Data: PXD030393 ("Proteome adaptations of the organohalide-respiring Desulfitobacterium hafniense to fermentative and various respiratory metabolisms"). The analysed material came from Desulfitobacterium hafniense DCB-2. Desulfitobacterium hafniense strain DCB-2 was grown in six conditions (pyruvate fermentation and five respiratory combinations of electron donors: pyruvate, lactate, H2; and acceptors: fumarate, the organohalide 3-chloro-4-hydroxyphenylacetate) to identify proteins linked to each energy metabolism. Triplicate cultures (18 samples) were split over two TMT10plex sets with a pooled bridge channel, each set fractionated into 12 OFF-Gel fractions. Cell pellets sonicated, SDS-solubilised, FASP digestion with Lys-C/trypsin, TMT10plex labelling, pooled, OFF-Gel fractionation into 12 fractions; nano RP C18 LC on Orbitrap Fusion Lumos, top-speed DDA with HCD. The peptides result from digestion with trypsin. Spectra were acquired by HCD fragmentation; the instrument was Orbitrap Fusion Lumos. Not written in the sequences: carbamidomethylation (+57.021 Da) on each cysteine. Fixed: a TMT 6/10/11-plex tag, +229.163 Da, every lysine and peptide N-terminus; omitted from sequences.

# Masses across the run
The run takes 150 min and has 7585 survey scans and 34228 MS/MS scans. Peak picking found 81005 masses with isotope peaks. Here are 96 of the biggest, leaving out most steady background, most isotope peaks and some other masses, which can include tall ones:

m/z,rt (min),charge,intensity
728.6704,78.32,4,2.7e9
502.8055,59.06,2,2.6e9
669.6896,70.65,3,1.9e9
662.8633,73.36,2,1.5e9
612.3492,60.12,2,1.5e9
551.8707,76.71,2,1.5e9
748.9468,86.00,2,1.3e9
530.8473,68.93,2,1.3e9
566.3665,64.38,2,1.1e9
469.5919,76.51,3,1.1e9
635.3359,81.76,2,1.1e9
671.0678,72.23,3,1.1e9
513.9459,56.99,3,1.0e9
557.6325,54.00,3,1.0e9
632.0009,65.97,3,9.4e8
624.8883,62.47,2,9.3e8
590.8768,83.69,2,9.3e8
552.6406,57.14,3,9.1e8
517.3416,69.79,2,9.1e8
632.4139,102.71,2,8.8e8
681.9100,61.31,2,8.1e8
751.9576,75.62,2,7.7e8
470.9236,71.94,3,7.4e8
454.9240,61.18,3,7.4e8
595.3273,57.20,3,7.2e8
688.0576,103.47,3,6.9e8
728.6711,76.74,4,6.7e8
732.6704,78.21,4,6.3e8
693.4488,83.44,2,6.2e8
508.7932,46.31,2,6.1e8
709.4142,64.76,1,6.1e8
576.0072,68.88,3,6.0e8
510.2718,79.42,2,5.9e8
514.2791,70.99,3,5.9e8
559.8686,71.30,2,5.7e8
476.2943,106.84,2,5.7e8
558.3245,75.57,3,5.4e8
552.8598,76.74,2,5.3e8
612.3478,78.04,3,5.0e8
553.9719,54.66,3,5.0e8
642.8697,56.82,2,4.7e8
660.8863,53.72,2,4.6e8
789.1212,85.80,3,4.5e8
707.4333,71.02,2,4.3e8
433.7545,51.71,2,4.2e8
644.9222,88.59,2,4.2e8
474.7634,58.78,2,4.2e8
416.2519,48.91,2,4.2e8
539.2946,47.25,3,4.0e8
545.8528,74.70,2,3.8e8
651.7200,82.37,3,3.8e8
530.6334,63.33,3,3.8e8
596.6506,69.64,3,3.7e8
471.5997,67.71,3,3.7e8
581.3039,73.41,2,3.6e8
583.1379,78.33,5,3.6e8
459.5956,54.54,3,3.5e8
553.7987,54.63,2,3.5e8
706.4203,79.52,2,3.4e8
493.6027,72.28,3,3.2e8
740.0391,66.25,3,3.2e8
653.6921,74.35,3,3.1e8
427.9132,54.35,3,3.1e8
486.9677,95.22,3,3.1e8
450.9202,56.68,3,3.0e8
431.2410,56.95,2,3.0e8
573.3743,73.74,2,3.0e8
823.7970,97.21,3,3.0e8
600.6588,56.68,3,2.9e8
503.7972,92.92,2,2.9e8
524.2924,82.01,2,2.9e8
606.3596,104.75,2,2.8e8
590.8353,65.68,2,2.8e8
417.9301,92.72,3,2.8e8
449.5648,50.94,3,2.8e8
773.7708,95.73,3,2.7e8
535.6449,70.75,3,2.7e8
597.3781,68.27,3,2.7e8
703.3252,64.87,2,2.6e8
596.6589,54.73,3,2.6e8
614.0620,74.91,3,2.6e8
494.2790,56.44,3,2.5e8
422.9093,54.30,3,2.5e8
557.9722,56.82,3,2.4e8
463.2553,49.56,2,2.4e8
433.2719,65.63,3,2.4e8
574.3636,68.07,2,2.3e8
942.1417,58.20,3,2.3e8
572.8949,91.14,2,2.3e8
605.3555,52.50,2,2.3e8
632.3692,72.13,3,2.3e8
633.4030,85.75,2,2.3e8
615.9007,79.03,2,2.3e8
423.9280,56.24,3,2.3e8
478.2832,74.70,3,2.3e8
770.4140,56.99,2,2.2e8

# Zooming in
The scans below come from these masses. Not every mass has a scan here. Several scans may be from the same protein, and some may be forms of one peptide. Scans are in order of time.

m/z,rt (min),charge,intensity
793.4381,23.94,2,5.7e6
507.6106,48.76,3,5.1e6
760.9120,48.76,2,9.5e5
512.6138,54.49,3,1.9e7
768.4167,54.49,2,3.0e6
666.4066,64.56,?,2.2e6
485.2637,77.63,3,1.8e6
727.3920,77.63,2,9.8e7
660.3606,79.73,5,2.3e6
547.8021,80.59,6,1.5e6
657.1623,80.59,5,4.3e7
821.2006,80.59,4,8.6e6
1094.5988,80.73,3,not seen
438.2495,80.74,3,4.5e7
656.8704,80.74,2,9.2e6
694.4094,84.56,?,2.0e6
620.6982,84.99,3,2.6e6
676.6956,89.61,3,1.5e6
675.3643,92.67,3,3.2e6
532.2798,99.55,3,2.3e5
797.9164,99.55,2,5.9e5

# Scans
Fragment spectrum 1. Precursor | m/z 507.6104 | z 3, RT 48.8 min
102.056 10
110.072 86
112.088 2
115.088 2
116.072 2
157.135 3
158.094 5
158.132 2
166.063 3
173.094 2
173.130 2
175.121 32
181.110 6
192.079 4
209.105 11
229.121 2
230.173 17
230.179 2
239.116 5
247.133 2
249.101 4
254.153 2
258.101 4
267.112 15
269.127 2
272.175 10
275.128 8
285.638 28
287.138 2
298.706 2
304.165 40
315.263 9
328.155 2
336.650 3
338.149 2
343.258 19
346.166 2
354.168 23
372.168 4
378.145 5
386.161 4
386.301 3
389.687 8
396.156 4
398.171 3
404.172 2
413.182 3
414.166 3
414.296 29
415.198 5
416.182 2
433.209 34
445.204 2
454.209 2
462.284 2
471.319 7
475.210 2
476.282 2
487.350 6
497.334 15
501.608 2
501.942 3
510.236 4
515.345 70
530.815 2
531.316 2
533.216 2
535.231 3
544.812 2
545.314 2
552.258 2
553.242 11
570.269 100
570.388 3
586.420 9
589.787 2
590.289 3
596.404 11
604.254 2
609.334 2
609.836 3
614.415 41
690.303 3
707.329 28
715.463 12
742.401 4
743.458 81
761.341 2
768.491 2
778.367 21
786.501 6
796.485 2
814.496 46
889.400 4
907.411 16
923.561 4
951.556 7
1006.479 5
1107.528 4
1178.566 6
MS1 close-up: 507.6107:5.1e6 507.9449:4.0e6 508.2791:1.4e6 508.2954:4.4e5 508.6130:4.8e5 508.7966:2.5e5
Peak identities: 102.056 (imm. E), 110.072 (imm. H), 112.088 (imm. R-NH3), 158.094 (y1-NH3), 173.094 (int(AT)), 175.121 (y1), 181.110 (int(AH-CO)), 209.105 (int(AH)), 229.121 (int(VE)), 230.173 (intact tag), 239.116 (int(HQ[Deamidated]-CO)), 247.133 (int(HH-CO)), 267.112 (int(HQ[Deamidated])), 275.128 (int(HH)), 285.638 (y4^2+), 287.138 (y2-NH3), 304.165 (y2), 315.263 (a1), 338.149 (int(EAH)), 343.258 (b1), 346.166 (int(AHH)), 354.168 (y5^2+), 378.145 (int(HQ[Deamidated]E-H2O)), 386.301 (a2), 389.687 (y6^2+), 396.156 (int(HQ[Deamidated]E)), 404.172 (int(HHQ[Deamidated])), 414.296 (b2), 415.198 (y3-H2O), 416.182 (y3-NH3), 433.209 (y3), 445.204 (y7-H2O^2+), 454.209 (y7^2+), 475.210 (int(EAHH)), 476.282 (b7^2+), 487.350 (a3), 497.334 (b3-H2O), 501.608 (parent-H2O^3+), 515.345 (b3), 533.216 (int(HHQ[Deamidated]E)), 544.812 (b8^2+), 545.314 (b8^2+ iso1), 552.258 (y4-H2O), 553.242 (y4-NH3), 570.269 (y4), 586.420 (a4), 589.787 (y10^2+), 590.289 (y10^2+ iso1), 596.404 (b4-H2O), 609.334 (b9^2+), 614.415 (b4), 690.303 (y5-NH3), 707.329 (y5), 715.463 (a5), 743.458 (b5), 761.341 (y6-NH3), 778.367 (y6), 786.501 (a6), 796.485 (b6-H2O), 814.496 (b6), 889.400 (y7-H2O), 907.411 (y7), 923.561 (a7), 951.556 (b7), 1006.479 (y8), 1107.528 (y9), 1178.566 (y10)
Rank 1: IATVEAHHQ[Deamidated]ER
Estimated probability: 99%
Could also be: n/a

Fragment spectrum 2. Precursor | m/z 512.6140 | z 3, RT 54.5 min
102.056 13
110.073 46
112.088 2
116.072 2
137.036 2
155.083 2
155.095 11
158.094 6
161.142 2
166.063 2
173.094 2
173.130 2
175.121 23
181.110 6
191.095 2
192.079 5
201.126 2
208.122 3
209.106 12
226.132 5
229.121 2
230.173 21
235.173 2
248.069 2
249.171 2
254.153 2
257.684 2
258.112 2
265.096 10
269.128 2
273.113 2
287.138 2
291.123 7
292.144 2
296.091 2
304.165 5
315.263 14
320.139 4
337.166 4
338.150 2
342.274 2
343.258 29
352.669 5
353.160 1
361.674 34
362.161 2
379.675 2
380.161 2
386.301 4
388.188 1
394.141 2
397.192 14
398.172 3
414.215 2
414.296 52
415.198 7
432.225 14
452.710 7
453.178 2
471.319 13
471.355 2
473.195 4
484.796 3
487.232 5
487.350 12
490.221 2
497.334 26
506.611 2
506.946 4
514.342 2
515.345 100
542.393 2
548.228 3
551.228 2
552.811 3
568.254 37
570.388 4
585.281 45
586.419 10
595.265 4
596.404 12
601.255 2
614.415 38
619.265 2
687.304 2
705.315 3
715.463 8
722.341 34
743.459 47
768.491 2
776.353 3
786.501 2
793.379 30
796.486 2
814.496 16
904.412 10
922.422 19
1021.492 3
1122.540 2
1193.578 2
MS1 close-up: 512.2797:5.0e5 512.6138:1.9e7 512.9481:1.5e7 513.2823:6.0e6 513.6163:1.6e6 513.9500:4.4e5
Compared with scan 1, this peptide measures about 15.01 Da heavier. Recurring here: that scan's b1, b2, b3, b4, b5, b6, y1 and y2. Shifted by that mass, divided by the ion's charge: scan 1's y4 to 585.281, y5 to 722.341, y5^2+ to 361.674, y6 to 793.379, y6^2+ to 397.192.
Peak identities: 102.056 (imm. E), 110.073 (imm. H), 112.088 (imm. R-NH3), 155.083 (int(AT-H2O)), 158.094 (y1-NH3), 173.094 (int(AT)), 173.130 (int(TV-CO)), 175.121 (y1), 181.110 (int(AH-CO)), 201.126 (int(TV)), 209.106 (int(AH)), 229.121 (int(VE)), 230.173 (intact tag), 258.112 (int(QE)), 287.138 (y2-NH3), 291.123 (int(HH[Oxidation])), 304.165 (y2), 315.263 (a1), 320.139 (int(EAH-H2O)), 338.150 (int(EAH)), 343.258 (b1), 352.669 (y5-H2O^2+), 353.160 (y5-NH3^2+), 361.674 (y5^2+), 362.161 (int(AHH[Oxidation])), 386.301 (a2), 388.188 (y6-H2O^2+), 397.192 (y6^2+), 414.215 (y3-H2O), 414.296 (b2), 415.198 (y3-NH3), 432.225 (y3), 452.710 (y7-H2O^2+), 487.350 (a3), 490.221 (int(AHH[Oxidation]Q)), 497.334 (b3-H2O), 506.611 (parent-H2O^3+), 515.345 (b3), 548.228 (int(HH[Oxidation]QE)), 552.811 (b8^2+), 568.254 (y4-NH3), 585.281 (y4), 586.419 (a4), 596.404 (b4-H2O), 614.415 (b4), 705.315 (y5-NH3), 715.463 (a5), 722.341 (y5), 743.459 (b5), 776.353 (y6-NH3), 786.501 (a6), 793.379 (y6), 796.486 (b6-H2O), 814.496 (b6), 904.412 (y7-H2O), 922.422 (y7), 1021.492 (y8), 1122.540 (y9), 1193.578 (y10)
Rank 1: IATVEAHH[Oxidation]QER
Estimated probability: 90%
Could also be: n/a

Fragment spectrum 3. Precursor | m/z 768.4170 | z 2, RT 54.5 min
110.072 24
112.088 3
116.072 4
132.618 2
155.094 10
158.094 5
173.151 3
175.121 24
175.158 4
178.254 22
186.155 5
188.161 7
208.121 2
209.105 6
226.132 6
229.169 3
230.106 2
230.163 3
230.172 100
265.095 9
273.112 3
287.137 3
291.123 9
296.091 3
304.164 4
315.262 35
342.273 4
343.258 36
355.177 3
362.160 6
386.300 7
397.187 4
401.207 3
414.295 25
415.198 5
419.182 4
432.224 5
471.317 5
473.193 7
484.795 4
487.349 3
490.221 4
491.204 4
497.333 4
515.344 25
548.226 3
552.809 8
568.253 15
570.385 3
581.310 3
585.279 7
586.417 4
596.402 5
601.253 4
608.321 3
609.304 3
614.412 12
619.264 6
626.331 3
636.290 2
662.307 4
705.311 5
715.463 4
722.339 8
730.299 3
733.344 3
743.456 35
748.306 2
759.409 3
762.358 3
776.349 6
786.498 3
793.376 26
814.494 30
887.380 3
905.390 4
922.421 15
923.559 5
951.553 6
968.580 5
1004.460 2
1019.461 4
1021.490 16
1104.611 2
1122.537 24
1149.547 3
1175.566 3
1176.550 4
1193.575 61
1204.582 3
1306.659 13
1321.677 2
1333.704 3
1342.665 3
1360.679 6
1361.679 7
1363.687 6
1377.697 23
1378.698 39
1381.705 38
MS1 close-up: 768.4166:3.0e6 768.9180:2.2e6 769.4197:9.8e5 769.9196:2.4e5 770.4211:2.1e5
Same neutral mass as scan 2, at another charge and at about the same time. Recurring here: that scan's y3, y4, y5, y6, y7, y8, y9 and y10.
Peak identities: 110.072 (imm. H), 112.088 (imm. R-NH3), 158.094 (y1-NH3), 175.121 (y1), 209.105 (int(AH)), 230.172 (intact tag), 287.137 (y2-NH3), 291.123 (int(HH[Oxidation])), 304.164 (y2), 315.262 (a1), 343.258 (b1), 362.160 (int(AHH[Oxidation])), 386.300 (a2), 401.207 (int(ATVE)), 414.295 (b2), 415.198 (y3-NH3), 419.182 (int(HH[Oxidation]Q)), 432.224 (y3), 487.349 (a3), 490.221 (int(AHH[Oxidation]Q)), 491.204 (int(EAHH[Oxidation])), 497.333 (b3-H2O), 515.344 (b3), 548.226 (int(HH[Oxidation]QE)), 552.809 (b8^2+), 568.253 (y4-NH3), 585.279 (y4), 586.417 (a4), 596.402 (b4-H2O), 608.321 (b9-NH3^2+), 614.412 (b4), 705.311 (y5-NH3), 715.463 (a5), 722.339 (y5), 743.456 (b5), 759.409 (parent-H2O^2+), 776.349 (y6-NH3), 786.498 (a6), 793.376 (y6), 814.494 (b6), 905.390 (y7-NH3), 922.421 (y7), 923.559 (a7), 951.553 (b7), 1004.460 (y8-NH3), 1021.490 (y8), 1104.611 (b8), 1122.537 (y9), 1175.566 (y10-H2O), 1176.550 (y10-NH3), 1193.575 (y10)
Rank 1: IATVEAHH[Oxidation]QER
Estimated probability: 90%
Could also be: n/a

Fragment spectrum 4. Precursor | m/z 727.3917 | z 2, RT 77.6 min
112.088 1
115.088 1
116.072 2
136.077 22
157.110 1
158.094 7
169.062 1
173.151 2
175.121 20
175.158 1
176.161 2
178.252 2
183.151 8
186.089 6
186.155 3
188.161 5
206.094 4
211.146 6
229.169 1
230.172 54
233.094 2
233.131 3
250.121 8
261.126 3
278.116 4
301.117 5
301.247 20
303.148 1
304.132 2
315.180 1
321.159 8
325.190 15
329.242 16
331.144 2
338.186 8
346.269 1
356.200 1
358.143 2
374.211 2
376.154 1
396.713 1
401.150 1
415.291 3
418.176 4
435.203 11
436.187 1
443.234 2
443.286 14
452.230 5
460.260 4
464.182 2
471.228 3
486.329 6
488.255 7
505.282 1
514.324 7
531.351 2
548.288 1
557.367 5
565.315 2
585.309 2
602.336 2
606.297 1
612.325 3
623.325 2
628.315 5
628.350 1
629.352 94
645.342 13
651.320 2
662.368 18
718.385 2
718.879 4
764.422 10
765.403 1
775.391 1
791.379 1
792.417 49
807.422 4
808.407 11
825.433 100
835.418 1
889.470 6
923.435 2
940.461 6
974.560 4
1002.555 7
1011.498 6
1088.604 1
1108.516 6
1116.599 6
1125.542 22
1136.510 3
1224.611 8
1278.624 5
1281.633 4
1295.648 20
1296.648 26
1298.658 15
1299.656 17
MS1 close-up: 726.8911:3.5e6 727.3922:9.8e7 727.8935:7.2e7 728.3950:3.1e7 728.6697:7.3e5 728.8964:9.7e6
Peak identities: 112.088 (imm. R-NH3), 136.077 (imm. Y), 157.110 (y1-H2O), 158.094 (y1-NH3), 175.121 (y1), 183.151 (int(PL-CO)), 186.089 (int(NA)), 211.146 (int(PL)), 230.172 (intact tag), 233.131 (int(YP-CO)), 250.121 (int(NY-CO)), 261.126 (int(YP)), 278.116 (int(NY)), 301.117 (int(NAD)), 301.247 (a1), 321.159 (y2-NH3), 325.190 (int(PLN)), 329.242 (b1), 338.186 (y2), 374.211 (int(YPL)), 376.154 (int(DYP)), 415.291 (a2), 435.203 (y3-NH3), 443.286 (b2), 452.230 (y3), 464.182 (int(NADY)), 486.329 (a3), 488.255 (int(YPLN)), 514.324 (b3), 548.288 (y4-NH3), 565.315 (y4), 612.325 (b4-NH3), 629.352 (b4), 645.342 (y5-NH3), 662.368 (y5), 718.385 (parent-H2O^2+), 718.879 (parent-NH3^2+), 764.422 (a5), 775.391 (b5-NH3), 792.417 (b5), 808.407 (y6-NH3), 825.433 (y6), 889.470 (b6), 923.435 (y7-NH3), 940.461 (y7), 974.560 (a7), 1002.555 (b7), 1011.498 (y8), 1088.604 (a8), 1108.516 (y9-NH3), 1116.599 (b8), 1125.542 (y9)
Rank 1: VNADYPLNYR
Estimated probability: 99%
Could also be: n/a

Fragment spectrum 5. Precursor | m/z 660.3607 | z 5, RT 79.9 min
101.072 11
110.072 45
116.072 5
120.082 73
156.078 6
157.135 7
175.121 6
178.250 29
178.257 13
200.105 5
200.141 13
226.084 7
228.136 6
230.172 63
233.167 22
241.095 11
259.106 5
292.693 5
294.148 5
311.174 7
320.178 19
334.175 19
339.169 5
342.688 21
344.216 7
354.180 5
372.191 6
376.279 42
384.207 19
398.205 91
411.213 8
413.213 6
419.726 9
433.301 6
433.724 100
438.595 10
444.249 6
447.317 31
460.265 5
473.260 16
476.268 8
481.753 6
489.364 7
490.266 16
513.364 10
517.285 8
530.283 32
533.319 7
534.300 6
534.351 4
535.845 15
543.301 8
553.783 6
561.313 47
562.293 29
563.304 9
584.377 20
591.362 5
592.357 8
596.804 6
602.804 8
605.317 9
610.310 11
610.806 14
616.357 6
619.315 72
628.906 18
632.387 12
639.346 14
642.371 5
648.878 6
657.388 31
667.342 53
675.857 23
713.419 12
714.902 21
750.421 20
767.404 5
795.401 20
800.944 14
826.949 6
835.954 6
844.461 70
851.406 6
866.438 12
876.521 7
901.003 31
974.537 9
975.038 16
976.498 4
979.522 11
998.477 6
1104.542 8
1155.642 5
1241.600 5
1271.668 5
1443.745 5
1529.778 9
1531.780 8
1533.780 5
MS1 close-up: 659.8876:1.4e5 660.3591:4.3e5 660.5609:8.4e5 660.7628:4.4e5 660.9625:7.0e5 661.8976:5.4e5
Peak identities: none made
Rank 1: no peptide assigned

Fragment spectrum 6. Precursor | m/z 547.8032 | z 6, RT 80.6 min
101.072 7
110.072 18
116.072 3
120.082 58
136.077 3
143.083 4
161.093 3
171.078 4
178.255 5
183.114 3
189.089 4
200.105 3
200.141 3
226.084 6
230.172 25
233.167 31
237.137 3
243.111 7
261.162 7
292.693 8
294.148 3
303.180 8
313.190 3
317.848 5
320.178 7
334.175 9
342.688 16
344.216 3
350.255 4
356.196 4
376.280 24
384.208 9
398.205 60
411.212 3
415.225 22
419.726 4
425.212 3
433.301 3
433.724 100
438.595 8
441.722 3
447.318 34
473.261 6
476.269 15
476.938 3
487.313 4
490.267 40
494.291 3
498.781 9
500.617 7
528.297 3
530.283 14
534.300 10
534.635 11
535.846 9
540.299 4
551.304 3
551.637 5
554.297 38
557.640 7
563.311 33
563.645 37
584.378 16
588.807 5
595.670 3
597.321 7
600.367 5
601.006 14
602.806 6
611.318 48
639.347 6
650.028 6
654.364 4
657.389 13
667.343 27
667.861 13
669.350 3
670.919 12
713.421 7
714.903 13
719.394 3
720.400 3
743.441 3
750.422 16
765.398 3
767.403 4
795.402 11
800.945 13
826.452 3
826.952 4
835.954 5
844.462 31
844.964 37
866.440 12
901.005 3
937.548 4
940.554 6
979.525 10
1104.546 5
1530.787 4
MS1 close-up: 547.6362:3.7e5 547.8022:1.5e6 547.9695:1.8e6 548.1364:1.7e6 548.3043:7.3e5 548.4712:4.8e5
Peak identities: 101.072 (imm. Q), 110.072 (imm. H), 120.082 (imm. F), 161.093 (int(ST-CO)), 171.078 (int(ST-H2O)), 189.089 (int(ST)), 200.105 (int(QA)), 230.172 (intact tag), 233.167 (int(IF-CO)), 243.111 (int(QN)), 261.162 (int(IF)), 292.693 (y3^2+), 313.190 (int(QAI)), 334.175 (b4^2+), 344.216 (b1), 356.196 (int(IQN)), 376.280 (y1), 398.205 (b5^2+), 425.212 (b6-NH3^2+), 433.724 (b6^2+), 438.595 (y7^3+), 447.318 (y2), 473.261 (b2), 476.938 (y8^3+), 487.313 (int(EK)), 490.267 (b7^2+), 500.617 (y9^3+), 530.283 (b3), 534.300 (y10^3+), 534.635 (y10^3+ iso1), 535.846 (y5^2+), 554.297 (b8^2+), 563.311 (y11^3+), 563.645 (y11^3+ iso1), 584.378 (y3), 600.367 (y6^2+), 601.006 (y12^3+), 602.806 (b9-NH3^2+), 611.318 (b9^2+), 639.347 (a4), 650.028 (y13^3+), 657.389 (y7^2+), 667.343 (b4), 667.861 (b10^2+), 713.421 (y4), 714.903 (y8^2+), 750.422 (y9^2+), 767.403 (a5), 795.402 (b5), 800.945 (y10^2+), 835.954 (y11-NH3^2+), 844.462 (y11^2+), 844.964 (y11^2+ iso1), 866.440 (b6), 901.005 (y12^2+), 979.525 (b7)
Rank 1: NEGHQAIQNIFISTADNEKEHAK
Estimated probability: 99%
Could also be: n/a

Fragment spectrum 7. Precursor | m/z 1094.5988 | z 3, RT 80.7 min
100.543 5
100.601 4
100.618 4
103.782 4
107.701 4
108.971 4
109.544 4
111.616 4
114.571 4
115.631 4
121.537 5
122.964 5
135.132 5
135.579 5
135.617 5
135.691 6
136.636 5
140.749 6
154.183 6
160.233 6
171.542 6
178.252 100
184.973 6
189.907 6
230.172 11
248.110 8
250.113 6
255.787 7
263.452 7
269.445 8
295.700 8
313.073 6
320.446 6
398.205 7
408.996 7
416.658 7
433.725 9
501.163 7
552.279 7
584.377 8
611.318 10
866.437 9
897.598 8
The same neutral mass as scan 6, at another charge and at about the same time. Recurring here: that scan's b5^2+, b6, b6^2+, b9^2+ and y3.
Peak identities: 230.172 (intact tag), 398.205 (b5^2+), 433.725 (b6^2+), 584.377 (y3), 611.318 (b9^2+), 866.437 (b6)
Rank 1: NEGHQAIQNIFISTADNEKEHAK
Estimated probability: 60%
Could also be: n/a

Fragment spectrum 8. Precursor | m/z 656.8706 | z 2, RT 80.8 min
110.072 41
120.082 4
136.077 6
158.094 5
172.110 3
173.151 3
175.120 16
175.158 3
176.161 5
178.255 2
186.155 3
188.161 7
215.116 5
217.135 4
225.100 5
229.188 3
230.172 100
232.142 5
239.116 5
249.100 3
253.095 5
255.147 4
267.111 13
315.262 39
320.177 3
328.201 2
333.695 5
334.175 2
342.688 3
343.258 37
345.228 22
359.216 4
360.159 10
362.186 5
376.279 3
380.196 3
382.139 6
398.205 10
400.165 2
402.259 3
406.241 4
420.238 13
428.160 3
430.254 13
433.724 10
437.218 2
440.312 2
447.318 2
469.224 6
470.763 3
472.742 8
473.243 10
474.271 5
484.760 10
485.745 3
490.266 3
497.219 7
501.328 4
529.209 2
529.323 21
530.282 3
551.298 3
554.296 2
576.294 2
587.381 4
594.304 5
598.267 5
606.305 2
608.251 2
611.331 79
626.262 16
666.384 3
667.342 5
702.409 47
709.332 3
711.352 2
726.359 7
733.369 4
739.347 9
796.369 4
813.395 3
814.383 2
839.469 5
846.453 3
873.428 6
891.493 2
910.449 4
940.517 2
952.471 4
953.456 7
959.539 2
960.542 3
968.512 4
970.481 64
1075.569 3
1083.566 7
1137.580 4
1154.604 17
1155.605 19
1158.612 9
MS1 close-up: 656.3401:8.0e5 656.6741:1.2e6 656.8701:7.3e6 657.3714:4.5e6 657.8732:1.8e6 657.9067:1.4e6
Peak identities: 110.072 (imm. H), 120.082 (imm. F), 158.094 (y1-NH3), 175.120 (y1), 215.116 (y2-NH3), 225.100 (int(DH-CO)), 230.172 (intact tag), 232.142 (y2), 239.116 (int(HE-CO)), 249.100 (int(HE-H2O)), 253.095 (int(DH)), 267.111 (int(HE)), 315.262 (a1), 328.201 (y3-NH3), 343.258 (b1), 345.228 (y3), 360.159 (int(PFD)), 362.186 (int(HEL-H2O)), 380.196 (int(HEL)), 382.139 (int(DHE)), 400.165 (int(FDH)), 420.238 (b5^2+), 437.218 (y7^2+), 440.312 (b2), 474.271 (y4), 484.760 (b6^2+), 485.745 (y8^2+), 497.219 (int(PFDH)), 529.209 (int(FDHE)), 587.381 (b3), 594.304 (y5-NH3), 611.331 (y5), 626.262 (int(PFDHE)), 702.409 (b4), 709.332 (y6-NH3), 726.359 (y6), 739.347 (int(PFDHEL)), 839.469 (b5), 873.428 (y7), 940.517 (a6), 952.471 (y8-H2O), 953.456 (y8-NH3), 968.512 (b6), 970.481 (y8)
Rank 1: LPFDHELGR
Estimated probability: 99%
Could also be: n/a

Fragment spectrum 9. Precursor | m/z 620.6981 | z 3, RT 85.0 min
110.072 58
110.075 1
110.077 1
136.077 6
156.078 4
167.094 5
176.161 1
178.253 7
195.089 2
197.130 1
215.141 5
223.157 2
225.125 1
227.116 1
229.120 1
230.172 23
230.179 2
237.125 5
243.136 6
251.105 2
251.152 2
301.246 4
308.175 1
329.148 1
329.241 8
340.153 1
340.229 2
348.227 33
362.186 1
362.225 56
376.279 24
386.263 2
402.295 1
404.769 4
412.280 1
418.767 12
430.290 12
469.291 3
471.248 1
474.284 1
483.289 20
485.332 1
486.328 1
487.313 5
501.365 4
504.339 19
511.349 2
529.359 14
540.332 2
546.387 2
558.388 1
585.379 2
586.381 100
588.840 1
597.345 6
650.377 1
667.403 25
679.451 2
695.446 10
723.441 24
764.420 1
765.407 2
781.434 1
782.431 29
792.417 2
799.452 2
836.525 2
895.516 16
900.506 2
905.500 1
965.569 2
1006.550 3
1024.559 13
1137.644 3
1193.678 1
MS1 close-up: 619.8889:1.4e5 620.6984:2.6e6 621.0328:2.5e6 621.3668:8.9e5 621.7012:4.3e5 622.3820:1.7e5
Peak identities: 110.072 (imm. H), 136.077 (imm. Y), 167.094 (int(GH-CO)), 195.089 (int(GH)), 215.141 (int(LE-CO)), 223.157 (int(HL-CO)), 225.125 (int(LE-H2O)), 229.120 (int(ID)), 230.172 (intact tag), 243.136 (int(LE)), 251.152 (int(HL)), 301.246 (a1), 308.175 (int(GHL)), 329.241 (b1), 362.225 (b5^2+), 376.279 (y1), 402.295 (a2), 412.280 (b2-H2O), 418.767 (b6^2+), 430.290 (b2), 471.248 (int(LEID)), 474.284 (b7-H2O^2+), 483.289 (b7^2+), 486.328 (y2-H2O), 487.313 (y2-NH3), 501.365 (a3), 504.339 (y2), 511.349 (b3-H2O), 529.359 (b3), 558.388 (a4), 586.381 (b4), 597.345 (b9^2+), 650.377 (y3-NH3), 667.403 (y3), 695.446 (a5), 723.441 (b5), 764.420 (y4-H2O), 765.407 (y4-NH3), 782.431 (y4), 836.525 (b6), 895.516 (y5), 965.569 (b7), 1006.550 (y6-H2O), 1024.559 (y6), 1137.644 (y7), 1193.678 (b9)
Rank 1: VTVGHLEIDYQK
Estimated probability: 99%
Could also be: n/a

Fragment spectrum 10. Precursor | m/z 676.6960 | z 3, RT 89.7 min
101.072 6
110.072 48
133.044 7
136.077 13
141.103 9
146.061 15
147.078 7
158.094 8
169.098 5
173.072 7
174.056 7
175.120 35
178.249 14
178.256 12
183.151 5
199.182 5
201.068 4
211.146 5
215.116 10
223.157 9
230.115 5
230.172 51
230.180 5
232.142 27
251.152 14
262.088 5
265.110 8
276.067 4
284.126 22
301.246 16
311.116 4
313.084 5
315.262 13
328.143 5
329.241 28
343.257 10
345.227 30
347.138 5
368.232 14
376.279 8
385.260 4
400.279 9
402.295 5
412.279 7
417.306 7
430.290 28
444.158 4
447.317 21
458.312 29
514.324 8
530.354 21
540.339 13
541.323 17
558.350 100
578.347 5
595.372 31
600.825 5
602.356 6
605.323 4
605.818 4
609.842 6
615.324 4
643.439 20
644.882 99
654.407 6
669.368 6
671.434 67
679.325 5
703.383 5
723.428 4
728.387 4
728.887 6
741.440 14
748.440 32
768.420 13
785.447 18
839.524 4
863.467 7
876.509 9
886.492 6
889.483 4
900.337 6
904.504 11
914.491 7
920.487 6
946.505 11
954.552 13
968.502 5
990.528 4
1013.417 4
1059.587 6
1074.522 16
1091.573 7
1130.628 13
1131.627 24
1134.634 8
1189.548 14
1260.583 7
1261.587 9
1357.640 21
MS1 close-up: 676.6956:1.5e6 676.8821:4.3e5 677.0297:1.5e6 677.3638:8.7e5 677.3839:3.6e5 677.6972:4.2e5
Peak identities: 101.072 (imm. Q), 110.072 (imm. H), 133.044 (imm. C(cam)), 141.103 (int(PA-CO)), 158.094 (y1-NH3), 169.098 (int(PA)), 175.120 (y1), 183.151 (int(LP-CO)), 211.146 (int(LP)), 215.116 (y2-NH3), 223.157 (int(HL-CO)), 230.115 (int(TQ)), 230.172 (intact tag), 232.142 (y2), 251.152 (int(HL)), 276.067 (int(DC)), 284.126 (int(PAD)), 301.246 (a1), 328.143 (int(W[Trp->Kynurenin]H)), 329.241 (b1), 345.227 (y3), 402.295 (a2), 412.279 (b2-H2O), 430.290 (b2), 444.158 (int(PADC)), 458.312 (y4), 530.354 (a3), 540.339 (b3-H2O), 541.323 (b3-NH3), 558.350 (b3), 578.347 (y5-NH3), 595.372 (y5), 643.439 (a4), 654.407 (b4-NH3), 671.434 (b4), 679.325 (y11^2+), 768.420 (y6-NH3), 785.447 (y6), 839.524 (b6), 914.491 (y7), 954.552 (b7), 1074.522 (y8), 1189.548 (y9), 1260.583 (y10), 1261.587 (y10 iso1), 1357.640 (y11)
Rank 1: VTQLPADCEW[Trp->Kynurenin]HLIGR
Estimated probability: 90%
Could also be: n/a

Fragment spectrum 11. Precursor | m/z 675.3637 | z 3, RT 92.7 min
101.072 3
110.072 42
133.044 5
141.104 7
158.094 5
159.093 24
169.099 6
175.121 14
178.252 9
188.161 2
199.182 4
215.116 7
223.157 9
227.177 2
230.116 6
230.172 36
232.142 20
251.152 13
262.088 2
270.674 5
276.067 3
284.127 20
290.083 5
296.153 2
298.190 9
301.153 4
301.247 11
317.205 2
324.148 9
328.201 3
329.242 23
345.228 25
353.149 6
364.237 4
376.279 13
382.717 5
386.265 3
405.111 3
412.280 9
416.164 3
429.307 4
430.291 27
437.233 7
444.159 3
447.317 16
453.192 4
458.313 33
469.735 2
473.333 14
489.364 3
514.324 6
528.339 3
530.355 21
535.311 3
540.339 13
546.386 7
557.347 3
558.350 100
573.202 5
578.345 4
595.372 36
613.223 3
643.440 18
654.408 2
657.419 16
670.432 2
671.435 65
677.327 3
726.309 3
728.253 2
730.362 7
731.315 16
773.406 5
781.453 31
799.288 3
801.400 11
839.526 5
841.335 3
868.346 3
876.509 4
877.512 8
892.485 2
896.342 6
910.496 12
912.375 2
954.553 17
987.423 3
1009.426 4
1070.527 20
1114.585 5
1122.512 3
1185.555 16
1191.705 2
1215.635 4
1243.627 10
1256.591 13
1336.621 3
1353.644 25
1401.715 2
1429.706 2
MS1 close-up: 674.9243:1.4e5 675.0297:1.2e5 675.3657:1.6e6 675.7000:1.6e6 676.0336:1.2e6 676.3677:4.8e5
Compared with scan 10, this peptide measures about 4.00 Da lighter. The peaks in common include that scan's b4, b6, b7, y1, y2, y3, y4 and y5. Shifted by that mass: that scan's y6 to 781.453, y7 to 910.496, y8 to 1070.527, y9 to 1185.555, y10 to 1256.591.
Peak identities: 101.072 (imm. Q), 110.072 (imm. H), 133.044 (imm. C(cam)), 141.104 (int(PA-CO)), 158.094 (y1-NH3), 159.093 (imm. W), 169.099 (int(PA)), 175.121 (y1), 199.182 (int(LI-CO)), 215.116 (y2-NH3), 223.157 (int(HL-CO)), 227.177 (int(LI)), 230.116 (int(TQ)), 230.172 (intact tag), 232.142 (y2), 251.152 (int(HL)), 262.088 (int(CE-CO)), 276.067 (int(DC)), 284.127 (int(PAD)), 290.083 (int(CE)), 296.153 (int(WH-CO)), 298.190 (y5^2+), 301.247 (a1), 324.148 (int(WH)), 328.201 (y3-NH3), 329.242 (b1), 345.228 (y3), 364.237 (int(HLI)), 382.717 (y6-NH3^2+), 405.111 (int(DCE)), 412.280 (b2-H2O), 430.291 (b2), 437.233 (int(WHL)), 444.159 (int(PADC)), 453.192 (int(EWH)), 458.313 (y4), 530.355 (a3), 540.339 (b3-H2O), 558.350 (b3), 573.202 (int(PADCE)), 578.345 (y5-NH3), 595.372 (y5), 613.223 (int(CEWH)), 643.440 (a4), 654.408 (b4-NH3), 671.435 (b4), 677.327 (y11^2+), 781.453 (y6), 839.526 (b6), 892.485 (y7-H2O), 910.496 (y7), 954.553 (b7), 1070.527 (y8), 1114.585 (b8), 1185.555 (y9), 1215.635 (a9), 1243.627 (b9), 1256.591 (y10), 1336.621 (y11-NH3), 1353.644 (y11), 1401.715 (a10), 1429.706 (b10)
Rank 1: VTQLPADCEWHLIGR
Estimated probability: 99%
Could also be: n/a

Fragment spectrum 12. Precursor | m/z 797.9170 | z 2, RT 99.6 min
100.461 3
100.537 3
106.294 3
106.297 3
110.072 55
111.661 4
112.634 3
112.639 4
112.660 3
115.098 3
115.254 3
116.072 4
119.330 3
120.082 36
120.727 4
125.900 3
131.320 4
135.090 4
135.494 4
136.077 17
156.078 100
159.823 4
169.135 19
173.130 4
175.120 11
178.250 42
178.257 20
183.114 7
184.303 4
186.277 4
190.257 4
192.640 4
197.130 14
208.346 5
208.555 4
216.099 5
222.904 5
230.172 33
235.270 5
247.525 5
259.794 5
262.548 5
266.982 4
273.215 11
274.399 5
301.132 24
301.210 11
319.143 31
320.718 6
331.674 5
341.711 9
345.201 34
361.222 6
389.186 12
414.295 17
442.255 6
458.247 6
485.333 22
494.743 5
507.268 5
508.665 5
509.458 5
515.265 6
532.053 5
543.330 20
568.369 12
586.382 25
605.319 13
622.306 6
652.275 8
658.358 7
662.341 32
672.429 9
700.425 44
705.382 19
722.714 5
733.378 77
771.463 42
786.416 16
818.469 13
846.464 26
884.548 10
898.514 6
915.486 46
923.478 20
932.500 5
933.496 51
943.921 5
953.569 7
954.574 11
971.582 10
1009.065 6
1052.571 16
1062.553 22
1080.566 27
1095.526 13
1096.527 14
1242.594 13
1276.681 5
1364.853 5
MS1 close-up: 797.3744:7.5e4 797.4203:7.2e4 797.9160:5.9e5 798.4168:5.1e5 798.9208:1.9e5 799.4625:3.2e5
Peak identities: 110.072 (imm. H), 120.082 (imm. F), 136.077 (imm. Y), 156.078 (y1), 169.135 (int(PV-CO)), 197.130 (int(PV)), 230.172 (intact tag), 301.132 (y2-H2O), 319.143 (y2), 345.201 (b1), 389.186 (int(PYGA)), 442.255 (b2), 458.247 (y8-H2O^2+), 507.268 (int(FPVY)), 515.265 (y4), 605.319 (b3), 662.341 (b4), 705.382 (a5), 733.378 (b5), 818.469 (a6), 846.464 (b6), 915.486 (b7-H2O), 933.496 (b7), 1052.571 (a8), 1062.553 (b8-H2O), 1080.566 (b8), 1276.681 (b10)
Rank 1: DPYGAISFPVYH
Estimated probability: 99%
Could also be: n/a

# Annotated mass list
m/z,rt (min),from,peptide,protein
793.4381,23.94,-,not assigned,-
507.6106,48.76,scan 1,IATVEAHHQ[Deamidated]ER,Rubrerythrin (B8G1S6)
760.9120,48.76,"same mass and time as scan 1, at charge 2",IATVEAHHQ[Deamidated]ER,Rubrerythrin (B8G1S6)
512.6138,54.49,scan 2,IATVEAHH[Oxidation]QER,Rubrerythrin (B8G1S6)
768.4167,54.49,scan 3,IATVEAHH[Oxidation]QER,Rubrerythrin (B8G1S6)
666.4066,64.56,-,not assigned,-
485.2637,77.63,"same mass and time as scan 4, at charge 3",VNADYPLNYR,Rubrerythrin (B8G1S6)
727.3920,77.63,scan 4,VNADYPLNYR,Rubrerythrin (B8G1S6)
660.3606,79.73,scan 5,not assigned,-
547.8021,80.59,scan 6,NEGHQAIQNIFISTADNEKEHAK,Rubrerythrin (B8G1S6)
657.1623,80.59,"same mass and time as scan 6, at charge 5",NEGHQAIQNIFISTADNEKEHAK,Rubrerythrin (B8G1S6)
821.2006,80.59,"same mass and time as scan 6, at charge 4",NEGHQAIQNIFISTADNEKEHAK,Rubrerythrin (B8G1S6)
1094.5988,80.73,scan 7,NEGHQAIQNIFISTADNEKEHAK (uncertain),"Rubrerythrin (B8G1S6), if the peptide is right"
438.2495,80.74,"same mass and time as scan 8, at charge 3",LPFDHELGR,4Fe-4S ferredoxin iron-sulfur binding domain protein (B8FRA8)
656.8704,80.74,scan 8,LPFDHELGR,4Fe-4S ferredoxin iron-sulfur binding domain protein (B8FRA8)
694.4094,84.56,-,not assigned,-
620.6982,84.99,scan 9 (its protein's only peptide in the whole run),VTVGHLEIDYQK,Stage 0 sporulation protein A homolog (B8FXM6) (rests on one peptide)
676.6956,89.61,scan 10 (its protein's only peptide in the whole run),VTQLPADCEW[Trp->Kynurenin]HLIGR,Pyridoxal phosphate homeostasis protein (B8FT41) (rests on one peptide)
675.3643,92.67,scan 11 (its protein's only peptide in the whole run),VTQLPADCEWHLIGR,Pyridoxal phosphate homeostasis protein (B8FT41) (rests on one peptide)
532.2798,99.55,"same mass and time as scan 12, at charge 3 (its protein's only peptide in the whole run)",DPYGAISFPVYH,Cystathionine gamma-synthase (B8G2C1) (rests on one peptide)
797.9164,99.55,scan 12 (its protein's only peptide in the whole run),DPYGAISFPVYH,Cystathionine gamma-synthase (B8G2C1) (rests on one peptide)

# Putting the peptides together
- Scans 1, 2, 3, 4 and 6: 3 peptides of Rubrerythrin (Dhaf_0382, B8G1S6). These scans cover residues 35-57, 76-85 and 127-137 of its 194 residues. Scan 7 may belong here too.